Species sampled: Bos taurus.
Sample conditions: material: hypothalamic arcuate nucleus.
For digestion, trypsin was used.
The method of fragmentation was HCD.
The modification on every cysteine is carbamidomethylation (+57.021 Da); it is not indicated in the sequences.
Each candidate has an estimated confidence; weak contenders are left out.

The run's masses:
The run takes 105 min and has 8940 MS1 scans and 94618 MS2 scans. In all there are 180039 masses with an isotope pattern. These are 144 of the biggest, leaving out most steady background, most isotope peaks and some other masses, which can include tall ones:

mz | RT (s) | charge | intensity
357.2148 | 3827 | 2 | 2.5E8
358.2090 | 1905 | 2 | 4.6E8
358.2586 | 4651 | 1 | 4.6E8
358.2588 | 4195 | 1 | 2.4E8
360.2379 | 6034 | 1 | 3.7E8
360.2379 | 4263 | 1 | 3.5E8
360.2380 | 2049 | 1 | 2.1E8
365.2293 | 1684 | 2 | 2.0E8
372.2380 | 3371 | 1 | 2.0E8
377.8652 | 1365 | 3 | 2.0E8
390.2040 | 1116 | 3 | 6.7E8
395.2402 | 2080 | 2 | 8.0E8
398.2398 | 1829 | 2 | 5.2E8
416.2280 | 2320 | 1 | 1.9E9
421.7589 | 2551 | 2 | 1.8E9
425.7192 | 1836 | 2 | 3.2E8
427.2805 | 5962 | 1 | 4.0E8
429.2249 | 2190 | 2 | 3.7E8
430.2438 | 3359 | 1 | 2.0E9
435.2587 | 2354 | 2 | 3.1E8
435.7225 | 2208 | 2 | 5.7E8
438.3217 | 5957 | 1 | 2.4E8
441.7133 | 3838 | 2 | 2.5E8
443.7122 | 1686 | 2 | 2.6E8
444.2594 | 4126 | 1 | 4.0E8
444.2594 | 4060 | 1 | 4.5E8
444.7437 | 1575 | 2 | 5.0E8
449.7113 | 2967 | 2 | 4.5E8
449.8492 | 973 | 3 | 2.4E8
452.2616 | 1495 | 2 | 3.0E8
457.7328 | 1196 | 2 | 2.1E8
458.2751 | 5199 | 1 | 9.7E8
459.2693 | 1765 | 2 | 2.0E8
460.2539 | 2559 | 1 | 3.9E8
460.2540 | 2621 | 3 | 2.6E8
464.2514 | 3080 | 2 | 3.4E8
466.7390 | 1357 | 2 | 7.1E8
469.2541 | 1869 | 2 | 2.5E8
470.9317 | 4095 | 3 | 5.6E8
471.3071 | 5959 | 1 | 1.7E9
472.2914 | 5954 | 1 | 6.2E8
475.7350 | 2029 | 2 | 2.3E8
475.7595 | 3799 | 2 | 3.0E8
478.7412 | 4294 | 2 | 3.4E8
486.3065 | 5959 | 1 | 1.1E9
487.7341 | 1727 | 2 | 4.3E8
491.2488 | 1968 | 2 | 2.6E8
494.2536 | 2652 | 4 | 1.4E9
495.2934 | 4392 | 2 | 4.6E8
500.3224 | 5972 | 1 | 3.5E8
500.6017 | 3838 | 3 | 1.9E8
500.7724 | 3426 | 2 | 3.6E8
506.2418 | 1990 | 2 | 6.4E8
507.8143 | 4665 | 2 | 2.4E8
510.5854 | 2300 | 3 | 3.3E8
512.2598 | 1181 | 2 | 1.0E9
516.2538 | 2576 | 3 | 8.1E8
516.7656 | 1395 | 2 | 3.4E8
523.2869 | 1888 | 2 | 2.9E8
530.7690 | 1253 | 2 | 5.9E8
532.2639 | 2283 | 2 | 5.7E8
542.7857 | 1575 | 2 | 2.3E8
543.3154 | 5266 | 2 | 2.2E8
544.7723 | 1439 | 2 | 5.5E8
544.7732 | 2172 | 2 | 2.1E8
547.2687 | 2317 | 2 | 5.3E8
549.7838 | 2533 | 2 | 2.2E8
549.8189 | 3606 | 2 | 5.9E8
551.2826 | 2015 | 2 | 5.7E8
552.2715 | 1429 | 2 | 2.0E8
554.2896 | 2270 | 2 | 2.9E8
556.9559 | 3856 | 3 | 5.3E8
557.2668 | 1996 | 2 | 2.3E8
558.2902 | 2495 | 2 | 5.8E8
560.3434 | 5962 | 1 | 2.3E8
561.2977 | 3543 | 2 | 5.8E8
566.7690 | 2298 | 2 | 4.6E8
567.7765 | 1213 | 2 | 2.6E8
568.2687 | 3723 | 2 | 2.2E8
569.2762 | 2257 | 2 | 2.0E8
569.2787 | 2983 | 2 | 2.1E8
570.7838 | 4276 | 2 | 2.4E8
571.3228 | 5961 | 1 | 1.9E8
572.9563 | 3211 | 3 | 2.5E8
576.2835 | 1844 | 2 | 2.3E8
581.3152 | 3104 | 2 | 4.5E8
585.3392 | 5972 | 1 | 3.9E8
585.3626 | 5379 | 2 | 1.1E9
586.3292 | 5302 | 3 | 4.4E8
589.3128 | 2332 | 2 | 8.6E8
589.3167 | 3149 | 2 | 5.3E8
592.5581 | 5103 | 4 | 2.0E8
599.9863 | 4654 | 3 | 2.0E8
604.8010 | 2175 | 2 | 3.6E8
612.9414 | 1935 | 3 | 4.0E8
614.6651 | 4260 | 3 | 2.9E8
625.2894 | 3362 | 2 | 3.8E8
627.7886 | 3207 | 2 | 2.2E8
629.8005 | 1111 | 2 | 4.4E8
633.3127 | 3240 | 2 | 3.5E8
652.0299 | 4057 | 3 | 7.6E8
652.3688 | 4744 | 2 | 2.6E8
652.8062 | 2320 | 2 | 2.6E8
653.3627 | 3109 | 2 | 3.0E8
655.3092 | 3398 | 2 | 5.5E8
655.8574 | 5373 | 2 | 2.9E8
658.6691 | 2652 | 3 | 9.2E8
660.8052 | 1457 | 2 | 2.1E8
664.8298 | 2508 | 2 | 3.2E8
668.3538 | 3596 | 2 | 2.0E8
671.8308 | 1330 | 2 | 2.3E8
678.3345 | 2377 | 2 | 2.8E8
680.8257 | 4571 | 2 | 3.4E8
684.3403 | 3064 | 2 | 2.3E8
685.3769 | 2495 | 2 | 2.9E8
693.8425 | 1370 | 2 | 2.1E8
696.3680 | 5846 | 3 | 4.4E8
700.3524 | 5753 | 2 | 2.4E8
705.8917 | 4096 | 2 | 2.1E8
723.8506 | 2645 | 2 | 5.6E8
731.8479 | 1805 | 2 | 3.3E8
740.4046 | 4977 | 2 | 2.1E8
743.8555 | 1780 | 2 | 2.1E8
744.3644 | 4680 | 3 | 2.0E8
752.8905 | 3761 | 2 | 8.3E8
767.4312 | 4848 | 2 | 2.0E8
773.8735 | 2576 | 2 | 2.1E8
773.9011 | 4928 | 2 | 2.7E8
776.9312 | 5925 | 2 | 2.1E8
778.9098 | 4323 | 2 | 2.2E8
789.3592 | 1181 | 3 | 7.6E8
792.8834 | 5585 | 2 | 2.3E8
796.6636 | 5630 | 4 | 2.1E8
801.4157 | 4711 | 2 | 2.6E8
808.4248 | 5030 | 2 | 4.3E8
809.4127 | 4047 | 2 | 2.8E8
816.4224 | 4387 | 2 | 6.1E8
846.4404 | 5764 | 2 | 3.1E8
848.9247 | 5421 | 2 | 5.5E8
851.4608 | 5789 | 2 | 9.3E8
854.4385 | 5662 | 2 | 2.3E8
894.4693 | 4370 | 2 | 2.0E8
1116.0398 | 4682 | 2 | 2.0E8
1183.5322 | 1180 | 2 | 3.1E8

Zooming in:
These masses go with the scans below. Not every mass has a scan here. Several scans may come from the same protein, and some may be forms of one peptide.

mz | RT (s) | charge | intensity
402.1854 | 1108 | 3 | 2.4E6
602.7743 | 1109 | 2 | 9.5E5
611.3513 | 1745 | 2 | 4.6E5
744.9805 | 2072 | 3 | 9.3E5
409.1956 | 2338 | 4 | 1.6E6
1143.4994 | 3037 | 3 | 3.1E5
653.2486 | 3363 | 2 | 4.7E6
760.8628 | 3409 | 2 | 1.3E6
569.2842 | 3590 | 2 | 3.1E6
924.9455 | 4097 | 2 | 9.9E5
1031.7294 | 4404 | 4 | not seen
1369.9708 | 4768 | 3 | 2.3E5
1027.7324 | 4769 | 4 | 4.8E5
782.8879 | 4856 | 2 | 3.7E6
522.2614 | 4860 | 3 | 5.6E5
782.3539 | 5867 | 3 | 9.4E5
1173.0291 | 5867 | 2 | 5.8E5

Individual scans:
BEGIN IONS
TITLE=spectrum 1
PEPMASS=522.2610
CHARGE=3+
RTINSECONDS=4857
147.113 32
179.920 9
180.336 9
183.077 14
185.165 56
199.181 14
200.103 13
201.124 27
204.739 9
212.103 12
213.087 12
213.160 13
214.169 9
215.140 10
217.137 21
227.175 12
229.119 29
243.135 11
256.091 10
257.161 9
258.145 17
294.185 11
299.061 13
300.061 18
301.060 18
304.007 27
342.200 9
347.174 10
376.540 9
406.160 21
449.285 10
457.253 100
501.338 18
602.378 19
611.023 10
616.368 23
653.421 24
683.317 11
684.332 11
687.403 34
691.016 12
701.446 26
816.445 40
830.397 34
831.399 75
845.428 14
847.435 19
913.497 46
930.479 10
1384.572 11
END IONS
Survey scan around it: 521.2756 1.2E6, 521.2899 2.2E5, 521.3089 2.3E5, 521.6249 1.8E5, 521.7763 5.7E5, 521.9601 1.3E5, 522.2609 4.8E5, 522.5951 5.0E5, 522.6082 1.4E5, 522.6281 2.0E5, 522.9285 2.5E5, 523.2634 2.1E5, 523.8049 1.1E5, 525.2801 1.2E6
Assignments: y1+ +K at 147.113, y4+ +LLQ at 501.338, y5+ +D at 616.368, y6+ +A at 687.403, y7+ +C at 847.435, b2+ +AQ at 200.103, b3+ +F at 347.174, y2-H2O+ at 257.161, y2-NH3+ at 258.145, b2-NH3+ at 183.077, int DLL at 342.200, int FEE at 406.160
Candidate peptides:
1. AQFEELCADLLQK (0.99)

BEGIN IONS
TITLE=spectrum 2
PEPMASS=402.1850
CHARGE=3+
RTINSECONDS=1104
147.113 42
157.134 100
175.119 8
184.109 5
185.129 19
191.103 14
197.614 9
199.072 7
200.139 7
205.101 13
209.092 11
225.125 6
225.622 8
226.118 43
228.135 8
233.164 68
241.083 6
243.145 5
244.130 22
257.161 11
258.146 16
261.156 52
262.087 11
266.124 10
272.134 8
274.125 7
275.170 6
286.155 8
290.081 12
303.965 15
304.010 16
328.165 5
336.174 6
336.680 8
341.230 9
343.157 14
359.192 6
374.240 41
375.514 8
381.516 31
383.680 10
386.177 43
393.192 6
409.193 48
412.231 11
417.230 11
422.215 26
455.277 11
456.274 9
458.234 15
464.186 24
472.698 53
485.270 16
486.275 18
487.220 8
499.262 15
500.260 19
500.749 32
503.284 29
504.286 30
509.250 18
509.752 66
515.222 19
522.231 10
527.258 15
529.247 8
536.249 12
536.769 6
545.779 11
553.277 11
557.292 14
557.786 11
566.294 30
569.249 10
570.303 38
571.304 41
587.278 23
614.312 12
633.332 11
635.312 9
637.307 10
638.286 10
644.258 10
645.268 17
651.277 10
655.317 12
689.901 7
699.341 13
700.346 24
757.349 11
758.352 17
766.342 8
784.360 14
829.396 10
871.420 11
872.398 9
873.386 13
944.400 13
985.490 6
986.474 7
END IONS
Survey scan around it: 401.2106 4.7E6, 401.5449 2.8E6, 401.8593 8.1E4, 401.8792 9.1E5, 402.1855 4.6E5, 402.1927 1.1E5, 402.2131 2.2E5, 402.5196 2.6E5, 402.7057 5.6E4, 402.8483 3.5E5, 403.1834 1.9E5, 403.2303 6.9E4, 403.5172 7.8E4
Assignments: y1+ +K at 147.113, y2+ +Q at 275.170, y3+ +H at 412.231, y4+ +D at 527.258, y5+ +Q at 655.317, y5++ at 328.165, y6+ +E at 784.360, y7+ +C at 944.400, y7++ at 472.698, y8++ +I at 529.247, y2-H2O+ at 257.161, y2-NH3+ at 258.146, y4-H2O+ at 509.250, y5-H2O+ at 637.307, y5-NH3+ at 638.286, y6-H2O+ at 766.342, y6-H2O++ at 383.680, y7-NH3++ at 464.186, a2+ at 233.164, a3+ at 393.192
Candidate peptides:
1. FICEQDHQK (0.99)

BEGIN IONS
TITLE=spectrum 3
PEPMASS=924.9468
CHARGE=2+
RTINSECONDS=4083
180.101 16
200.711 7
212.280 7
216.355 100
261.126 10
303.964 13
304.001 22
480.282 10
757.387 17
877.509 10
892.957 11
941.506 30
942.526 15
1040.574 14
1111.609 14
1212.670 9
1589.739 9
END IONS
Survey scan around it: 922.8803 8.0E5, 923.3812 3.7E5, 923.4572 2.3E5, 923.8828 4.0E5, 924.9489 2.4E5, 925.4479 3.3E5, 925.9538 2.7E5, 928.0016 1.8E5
Assignments: y4+ at 480.282, y6+ +NY at 757.387, y8+ +AL at 941.506, y9+ +V at 1040.574, y10+ +A at 1111.609, y11+ +T at 1212.670, b2+ +LM(ox) at 261.126
Candidate peptides:
1. LM(ox)NDM(ox)TAVALNYGIYK (0.90)

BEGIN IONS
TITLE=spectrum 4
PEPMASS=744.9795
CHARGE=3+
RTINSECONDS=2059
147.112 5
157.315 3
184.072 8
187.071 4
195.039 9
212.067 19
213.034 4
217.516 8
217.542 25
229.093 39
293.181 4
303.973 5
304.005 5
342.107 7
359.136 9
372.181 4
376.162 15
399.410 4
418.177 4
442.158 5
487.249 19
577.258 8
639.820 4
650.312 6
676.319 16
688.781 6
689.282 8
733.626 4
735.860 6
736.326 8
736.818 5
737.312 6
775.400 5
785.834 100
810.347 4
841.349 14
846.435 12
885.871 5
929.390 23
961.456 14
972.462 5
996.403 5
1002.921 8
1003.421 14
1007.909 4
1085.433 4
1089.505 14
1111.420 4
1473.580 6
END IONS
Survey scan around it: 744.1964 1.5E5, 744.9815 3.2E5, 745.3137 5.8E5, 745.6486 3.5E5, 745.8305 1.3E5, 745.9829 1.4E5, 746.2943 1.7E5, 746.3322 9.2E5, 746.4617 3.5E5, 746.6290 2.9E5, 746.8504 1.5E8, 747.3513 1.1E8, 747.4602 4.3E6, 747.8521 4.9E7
Assignments: y1+ +K at 147.112, y4+ +PNE at 487.249, y5+ +Y at 650.312, y6+ +C at 810.347, y8+ +GE at 996.403, y9+ +N(deam) at 1111.420, y11++ +HQ at 688.781, y12+ +P at 1473.580, y12++ at 737.312, y13++ +P at 785.834, y15++ +AE at 885.871, y16++ +S at 929.390, y17++ +F at 1002.921, b2+ +NN at 229.093, b3+ +F at 376.162, y3-H2O+ at 372.181, y14-H2O++ at 841.349, b2-NH3+ at 212.067, b3-NH3+ at 359.136, int GE at 187.071, y11++ iso1 at 689.282, y17++ iso1 at 1003.421
Candidate peptides:
1. NNFSAEPPHQN(deam)GECYPNEK (0.98)

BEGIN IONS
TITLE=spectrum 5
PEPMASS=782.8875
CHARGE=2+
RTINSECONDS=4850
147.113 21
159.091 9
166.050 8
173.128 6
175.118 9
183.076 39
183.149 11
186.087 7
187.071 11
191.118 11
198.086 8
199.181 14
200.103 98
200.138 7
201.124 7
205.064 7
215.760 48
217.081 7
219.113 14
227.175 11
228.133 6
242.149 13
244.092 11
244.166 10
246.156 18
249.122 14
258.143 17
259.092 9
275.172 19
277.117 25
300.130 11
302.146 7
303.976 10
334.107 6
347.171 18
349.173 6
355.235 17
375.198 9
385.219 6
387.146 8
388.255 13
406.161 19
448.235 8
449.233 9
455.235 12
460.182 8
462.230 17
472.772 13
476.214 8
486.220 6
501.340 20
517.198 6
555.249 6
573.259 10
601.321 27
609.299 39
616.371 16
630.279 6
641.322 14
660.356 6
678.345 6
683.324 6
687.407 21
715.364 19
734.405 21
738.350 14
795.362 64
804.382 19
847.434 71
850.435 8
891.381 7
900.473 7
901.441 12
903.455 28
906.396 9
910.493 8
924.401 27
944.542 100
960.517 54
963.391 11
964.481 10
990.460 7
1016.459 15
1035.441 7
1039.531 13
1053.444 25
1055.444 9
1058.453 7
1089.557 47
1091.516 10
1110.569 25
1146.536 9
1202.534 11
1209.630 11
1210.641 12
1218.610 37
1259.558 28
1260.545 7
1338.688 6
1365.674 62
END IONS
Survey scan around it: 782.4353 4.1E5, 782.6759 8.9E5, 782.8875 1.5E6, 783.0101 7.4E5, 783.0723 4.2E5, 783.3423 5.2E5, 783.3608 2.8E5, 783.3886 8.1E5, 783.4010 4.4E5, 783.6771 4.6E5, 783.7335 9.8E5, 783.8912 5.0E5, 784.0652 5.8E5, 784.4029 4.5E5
The same neutral mass as scan 1, in a different charge state and at about the same time. The peaks in common include that scan's b2+, b3+, y1+, y4+, y5+, y6+ and y7+.
Assignments: y1+ +K at 147.113, y2+ +Q at 275.172, y3+ +L at 388.255, y4+ +L at 501.340, y5+ +D at 616.371, y6+ +A at 687.407, y7+ +C at 847.434, y8+ +L at 960.517, y9+ +E at 1089.557, y10+ +E at 1218.610, y11+ +F at 1365.674, b2+ +AQ at 200.103, b3+ +F at 347.171, b4+ +E at 476.214, y2-NH3+ at 258.143, b2-NH3+ at 183.076, int LLQ at 355.235, int FEE at 406.161
Candidate peptides:
1. AQFEELCADLLQK (0.99)
Apparently also in the isolation window: AFVHWYVGEGM(ox)EEGEFSEAR (3+, m/z 782.68): y1+ at 175.118, b2+ at 219.113, y2+ at 246.156, y3+ at 375.198, y4+ at 462.230, y5+ at 609.299, b5+ at 641.322, y7+ at 795.362, b6+ at 804.382, b7+ at 903.455, y8+ at 924.401, y9+ at 1053.444, b10+ at 1146.536

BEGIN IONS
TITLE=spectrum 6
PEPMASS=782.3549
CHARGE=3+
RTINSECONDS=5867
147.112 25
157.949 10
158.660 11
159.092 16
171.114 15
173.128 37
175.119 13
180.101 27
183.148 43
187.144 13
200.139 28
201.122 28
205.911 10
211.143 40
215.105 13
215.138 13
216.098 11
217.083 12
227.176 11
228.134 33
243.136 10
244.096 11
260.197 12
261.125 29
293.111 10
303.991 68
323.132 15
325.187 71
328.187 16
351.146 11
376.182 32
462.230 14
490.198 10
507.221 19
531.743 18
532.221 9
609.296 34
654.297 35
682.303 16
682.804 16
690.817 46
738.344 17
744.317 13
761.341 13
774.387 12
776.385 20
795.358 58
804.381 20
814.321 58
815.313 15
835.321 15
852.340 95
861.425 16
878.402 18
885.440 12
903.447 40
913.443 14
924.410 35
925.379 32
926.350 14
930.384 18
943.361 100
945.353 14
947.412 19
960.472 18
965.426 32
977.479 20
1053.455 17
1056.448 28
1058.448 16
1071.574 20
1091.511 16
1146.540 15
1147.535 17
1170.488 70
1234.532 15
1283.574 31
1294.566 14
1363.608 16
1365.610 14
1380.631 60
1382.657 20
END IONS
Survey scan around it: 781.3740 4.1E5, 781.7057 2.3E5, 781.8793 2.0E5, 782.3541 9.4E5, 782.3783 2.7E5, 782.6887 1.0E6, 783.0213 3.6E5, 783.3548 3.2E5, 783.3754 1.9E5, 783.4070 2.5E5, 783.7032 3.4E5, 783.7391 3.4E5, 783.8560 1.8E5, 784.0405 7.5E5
Assignments: y1+ +K at 147.112, y3+ +ND at 376.182, y4+ +M at 507.221, y5+ +F at 654.297, y6+ +C at 814.321, y7+ +E at 943.361, y8+ +I at 1056.448, y9+ +N at 1170.488, y10+ +L at 1283.574, y11+ +P at 1380.631, y11++ at 690.817, b2+ +LM(ox) at 261.125, b8+ at 852.340, b9+ +L at 965.426, y4-NH3+ at 490.198, y11-NH3+ at 1363.608, y11-NH3++ at 682.303, b8-NH3+ at 835.321, b9-H2O+ at 947.412, int PLN at 325.187, y11-NH3++ iso1 at 682.804
Candidate peptides:
1. LM(ox)SSNSTDLPLNIECFMNDK (0.99)

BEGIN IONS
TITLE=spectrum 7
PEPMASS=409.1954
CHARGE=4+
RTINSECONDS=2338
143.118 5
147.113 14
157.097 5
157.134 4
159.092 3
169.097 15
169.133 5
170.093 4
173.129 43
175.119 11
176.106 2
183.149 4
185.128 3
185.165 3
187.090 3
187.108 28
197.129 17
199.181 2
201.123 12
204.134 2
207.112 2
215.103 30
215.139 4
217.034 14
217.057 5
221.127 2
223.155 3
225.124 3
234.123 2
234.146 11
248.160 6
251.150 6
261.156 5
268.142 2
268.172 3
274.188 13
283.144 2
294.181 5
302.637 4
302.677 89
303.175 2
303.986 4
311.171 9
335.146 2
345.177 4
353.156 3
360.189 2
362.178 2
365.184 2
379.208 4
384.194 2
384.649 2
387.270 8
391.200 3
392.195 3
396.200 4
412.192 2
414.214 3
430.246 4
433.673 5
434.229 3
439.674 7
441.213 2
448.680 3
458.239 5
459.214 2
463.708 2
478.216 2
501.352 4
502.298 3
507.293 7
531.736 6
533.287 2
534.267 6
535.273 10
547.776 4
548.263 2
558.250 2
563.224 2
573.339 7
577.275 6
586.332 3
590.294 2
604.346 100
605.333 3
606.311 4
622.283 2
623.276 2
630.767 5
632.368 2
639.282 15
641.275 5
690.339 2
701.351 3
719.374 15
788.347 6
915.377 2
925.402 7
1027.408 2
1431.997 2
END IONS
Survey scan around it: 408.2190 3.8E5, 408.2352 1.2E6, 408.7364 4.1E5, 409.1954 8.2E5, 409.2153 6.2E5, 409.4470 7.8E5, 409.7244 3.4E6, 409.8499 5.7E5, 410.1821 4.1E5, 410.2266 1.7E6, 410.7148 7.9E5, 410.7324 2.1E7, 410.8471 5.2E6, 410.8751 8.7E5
Assignments: y1+ +K at 147.113, y2+ +S at 234.146, y4+ +DE at 478.216, y5+ +Y at 641.275, y6+ +F at 788.347, y7+ +H at 925.402, y8++ +H at 531.736, y10++ +TN at 639.282, b2+ +GV at 157.097, y3-H2O+ at 345.177, y5-H2O+ at 623.276, y10-NH3++ at 630.767
Candidate peptides:
1. GVSLTNHHFYDESK (0.90)

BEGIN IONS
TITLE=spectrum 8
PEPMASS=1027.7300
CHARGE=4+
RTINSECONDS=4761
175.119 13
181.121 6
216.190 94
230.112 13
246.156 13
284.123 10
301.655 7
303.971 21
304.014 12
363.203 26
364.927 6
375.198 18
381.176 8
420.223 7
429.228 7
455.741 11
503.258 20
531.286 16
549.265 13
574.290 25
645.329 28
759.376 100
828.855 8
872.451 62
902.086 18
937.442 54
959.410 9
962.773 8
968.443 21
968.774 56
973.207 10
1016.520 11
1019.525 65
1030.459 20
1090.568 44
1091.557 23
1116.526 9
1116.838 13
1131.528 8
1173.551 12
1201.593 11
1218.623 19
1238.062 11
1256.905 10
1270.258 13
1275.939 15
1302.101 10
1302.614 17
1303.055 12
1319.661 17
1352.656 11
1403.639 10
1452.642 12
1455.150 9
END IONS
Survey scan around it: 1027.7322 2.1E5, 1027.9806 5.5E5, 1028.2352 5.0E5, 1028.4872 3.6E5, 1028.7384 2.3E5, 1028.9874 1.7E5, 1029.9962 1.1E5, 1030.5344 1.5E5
Assignments: y1+ +R at 175.119, y2+ +A at 246.156, y3+ +E at 375.198, y4+ +Q at 503.258, y5+ +A at 574.290, y6+ +A at 645.329, y7+ +N at 759.376, y8+ +I at 872.451, y9+ +F at 1019.525, y10+ +A at 1090.568, y11+ +Q at 1218.623, y12+ +T at 1319.661, b3+ +DAP at 284.123, b4+ +P at 381.176, b6+ +PA at 549.265, b13+ at 1201.593, b20++ at 1030.459, int QT at 230.112, int APPP at 363.203
Candidate peptides:
1. DAPPPAPAPQTASPTEEDRMPPYDEQTQAFINAAQEAR (0.90)

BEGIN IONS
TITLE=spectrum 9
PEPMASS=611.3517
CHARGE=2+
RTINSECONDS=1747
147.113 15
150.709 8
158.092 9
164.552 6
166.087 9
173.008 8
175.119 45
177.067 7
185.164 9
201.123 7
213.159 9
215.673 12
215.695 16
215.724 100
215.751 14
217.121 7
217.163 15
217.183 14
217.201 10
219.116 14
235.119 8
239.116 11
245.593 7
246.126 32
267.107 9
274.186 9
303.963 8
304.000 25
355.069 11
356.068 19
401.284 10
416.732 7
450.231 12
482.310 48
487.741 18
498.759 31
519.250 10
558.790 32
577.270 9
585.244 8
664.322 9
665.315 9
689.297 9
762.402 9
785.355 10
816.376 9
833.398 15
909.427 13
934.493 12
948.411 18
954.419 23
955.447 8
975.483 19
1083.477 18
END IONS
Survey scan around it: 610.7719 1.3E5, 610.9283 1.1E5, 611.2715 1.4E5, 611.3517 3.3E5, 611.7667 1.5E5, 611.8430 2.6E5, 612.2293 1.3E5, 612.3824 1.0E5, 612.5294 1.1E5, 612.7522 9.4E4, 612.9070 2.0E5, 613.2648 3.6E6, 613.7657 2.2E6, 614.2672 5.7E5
Assignments: nothing assigned
Candidate peptides: unassigned

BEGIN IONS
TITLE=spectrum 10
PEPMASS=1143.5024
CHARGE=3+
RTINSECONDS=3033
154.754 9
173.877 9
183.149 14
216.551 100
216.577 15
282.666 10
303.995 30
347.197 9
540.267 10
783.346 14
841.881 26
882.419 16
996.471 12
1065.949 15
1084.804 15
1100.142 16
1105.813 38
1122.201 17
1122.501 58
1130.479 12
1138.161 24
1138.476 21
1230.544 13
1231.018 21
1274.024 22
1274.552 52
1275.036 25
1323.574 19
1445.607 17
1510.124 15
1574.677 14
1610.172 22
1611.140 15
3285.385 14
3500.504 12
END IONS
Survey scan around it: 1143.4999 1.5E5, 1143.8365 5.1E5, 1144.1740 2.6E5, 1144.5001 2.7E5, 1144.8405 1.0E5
Assignments: y3+ +AEK at 347.197, y9+ at 996.471, y14++ at 841.881, y18++ at 1065.949, y19++ +E at 1130.479, y21++ +SL at 1230.544, y22++ +S at 1274.024, y23++ +V at 1323.574, y29+++ at 1105.813, b5+ at 540.267, b7+ +NE at 783.346, b8+ +V at 882.419, a2+ at 183.149
Candidate peptides:
1. IPAEENEVSSLEADM(ox)DCQNQRPPENPDAEK (0.90)

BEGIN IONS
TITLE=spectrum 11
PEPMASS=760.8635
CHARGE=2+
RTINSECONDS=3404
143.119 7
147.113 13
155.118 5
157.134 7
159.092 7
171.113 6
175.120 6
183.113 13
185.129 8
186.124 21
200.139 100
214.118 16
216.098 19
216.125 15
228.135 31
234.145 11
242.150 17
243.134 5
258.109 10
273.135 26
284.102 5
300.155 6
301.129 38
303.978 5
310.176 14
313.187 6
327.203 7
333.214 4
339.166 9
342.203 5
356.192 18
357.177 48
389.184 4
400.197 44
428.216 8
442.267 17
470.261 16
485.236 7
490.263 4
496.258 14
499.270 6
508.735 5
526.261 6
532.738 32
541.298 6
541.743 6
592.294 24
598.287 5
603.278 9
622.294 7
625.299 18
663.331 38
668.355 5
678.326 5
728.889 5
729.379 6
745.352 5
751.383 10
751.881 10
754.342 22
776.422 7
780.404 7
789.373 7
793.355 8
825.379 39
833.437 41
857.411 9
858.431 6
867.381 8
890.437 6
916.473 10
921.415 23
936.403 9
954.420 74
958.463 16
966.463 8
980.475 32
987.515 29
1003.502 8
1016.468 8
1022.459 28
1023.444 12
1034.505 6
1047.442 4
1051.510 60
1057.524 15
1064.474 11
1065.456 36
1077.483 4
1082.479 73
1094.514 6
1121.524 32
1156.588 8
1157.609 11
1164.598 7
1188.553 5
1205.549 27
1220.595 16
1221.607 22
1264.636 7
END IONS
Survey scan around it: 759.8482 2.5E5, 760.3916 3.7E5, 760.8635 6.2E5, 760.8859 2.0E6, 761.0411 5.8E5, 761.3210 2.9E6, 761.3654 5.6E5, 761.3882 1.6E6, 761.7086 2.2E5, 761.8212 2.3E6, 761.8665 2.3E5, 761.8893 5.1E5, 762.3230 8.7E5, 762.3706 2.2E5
Assignments: y1+ +R at 175.120, y5+ at 678.326, y6+ +D at 793.355, y8+ +GA at 921.415, y9+ +T at 1022.459, y10+ +V at 1121.524, y11+ +V at 1220.595, b2+ +NW at 301.129, b3+ +V at 400.197, b4+ +V at 499.270, y8-CH4SO+ at 857.411, y9-CH4SO+ at 958.463, y10-CH4SO+ at 1057.524, b2-NH3+ at 284.102, b8-H2O+ at 825.379, a2+ at 273.135, immonium W at 159.092, y11+ iso1 at 1221.607
Candidate peptides:
1. NWVVTGADDM(ox)QIR (0.99)
Apparently also in the isolation window: ADIGIAM(ox)GIAGSDVSK (2+, m/z 760.89): y1+ at 147.113, y2+ at 234.145, b3+ at 300.155, y3+ at 333.214, b4+ at 357.177, b5+ at 470.261, b6+ at 541.298, y6+ at 592.294, y7+ at 663.331, b8+ at 745.352, y8+ at 776.422, y9+ at 833.437, y10+ at 980.475, y11+ at 1051.510, y12+ at 1164.598, b13+ at 1188.553

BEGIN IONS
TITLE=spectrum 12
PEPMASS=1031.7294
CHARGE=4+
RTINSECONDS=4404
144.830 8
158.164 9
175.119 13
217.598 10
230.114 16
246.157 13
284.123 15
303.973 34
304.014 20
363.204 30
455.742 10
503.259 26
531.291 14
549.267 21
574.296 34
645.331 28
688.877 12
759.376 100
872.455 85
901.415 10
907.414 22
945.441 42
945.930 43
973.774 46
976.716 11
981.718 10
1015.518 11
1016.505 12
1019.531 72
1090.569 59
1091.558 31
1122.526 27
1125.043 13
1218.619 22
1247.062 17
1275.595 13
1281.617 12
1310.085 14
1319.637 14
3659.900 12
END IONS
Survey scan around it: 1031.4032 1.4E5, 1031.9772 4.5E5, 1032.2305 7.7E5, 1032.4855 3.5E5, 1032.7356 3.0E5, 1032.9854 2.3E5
Against scan 8, this peptide measures about 16.00 Da heavier. Recurring here: scan 8's y4+, y5+, y6+, y7+, y8+, y9+, y10+ and y11+.
Assignments: y1+ +R at 175.119, y2+ +A at 246.157, y4+ +QE at 503.259, y5+ +A at 574.296, y6+ +A at 645.331, y7+ +N at 759.376, y8+ +I at 872.455, y9+ +F at 1019.531, y10+ +A at 1090.569, y11+ +Q at 1218.619, b3+ +DAP at 284.123, b6+ +PPA at 549.267, b14-NH3+ at 1281.617, int QT at 230.114, int APPP at 363.204, int PPPAPA at 531.291
Candidate peptides:
1. DAPPPAPAPQTASPTEEDRM(ox)PPYDEQTQAFINAAQEAR (0.90)

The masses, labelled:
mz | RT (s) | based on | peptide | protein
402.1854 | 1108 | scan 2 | FICEQDHQK | HSPH1
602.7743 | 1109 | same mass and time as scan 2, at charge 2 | FICEQDHQK | HSPH1
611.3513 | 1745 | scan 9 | no label | -
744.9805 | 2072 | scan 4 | NNFSAEPPHQN(deam)GECYPNEK | HSPH1
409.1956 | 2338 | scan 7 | GVSLTNHHFYDESK | PRKCSH
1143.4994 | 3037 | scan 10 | IPAEENEVSSLEADM(ox)DCQNQRPPENPDAEK | HSPH1
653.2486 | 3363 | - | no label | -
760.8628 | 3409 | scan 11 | NWVVTGADDM(ox)QIR | COPB2
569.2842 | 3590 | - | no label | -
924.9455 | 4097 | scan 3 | LM(ox)NDM(ox)TAVALNYGIYK | HSPH1
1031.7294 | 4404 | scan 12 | DAPPPAPAPQTASPTEEDRM(ox)PPYDEQTQAFINAAQEAR | PRKCSH
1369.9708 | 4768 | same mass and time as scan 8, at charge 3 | DAPPPAPAPQTASPTEEDRMPPYDEQTQAFINAAQEAR | PRKCSH
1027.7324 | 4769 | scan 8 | DAPPPAPAPQTASPTEEDRMPPYDEQTQAFINAAQEAR | PRKCSH
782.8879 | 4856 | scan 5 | AQFEELCADLLQK | HSPH1
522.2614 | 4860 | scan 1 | AQFEELCADLLQK | HSPH1
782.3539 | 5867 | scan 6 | LM(ox)SSNSTDLPLNIECFMNDK | HSPH1
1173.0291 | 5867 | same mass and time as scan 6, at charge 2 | LM(ox)SSNSTDLPLNIECFMNDK | HSPH1

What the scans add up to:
- Scans 1, 2, 3, 4, 5, 6 and 10: 6 peptides of Heat shock protein 105 kDa (HSPH1, Q0IIM3). These scans cover residues 170-185, 276-295, 304-316, 501-530, 657-665 and 833-851 of its 859 residues.
- Scans 7, 8 and 12: 2 peptides of Glucosidase 2 subunit beta (PRKCSH, Q28034). These scans cover residues 21-34 and 342-379 of its 533 residues.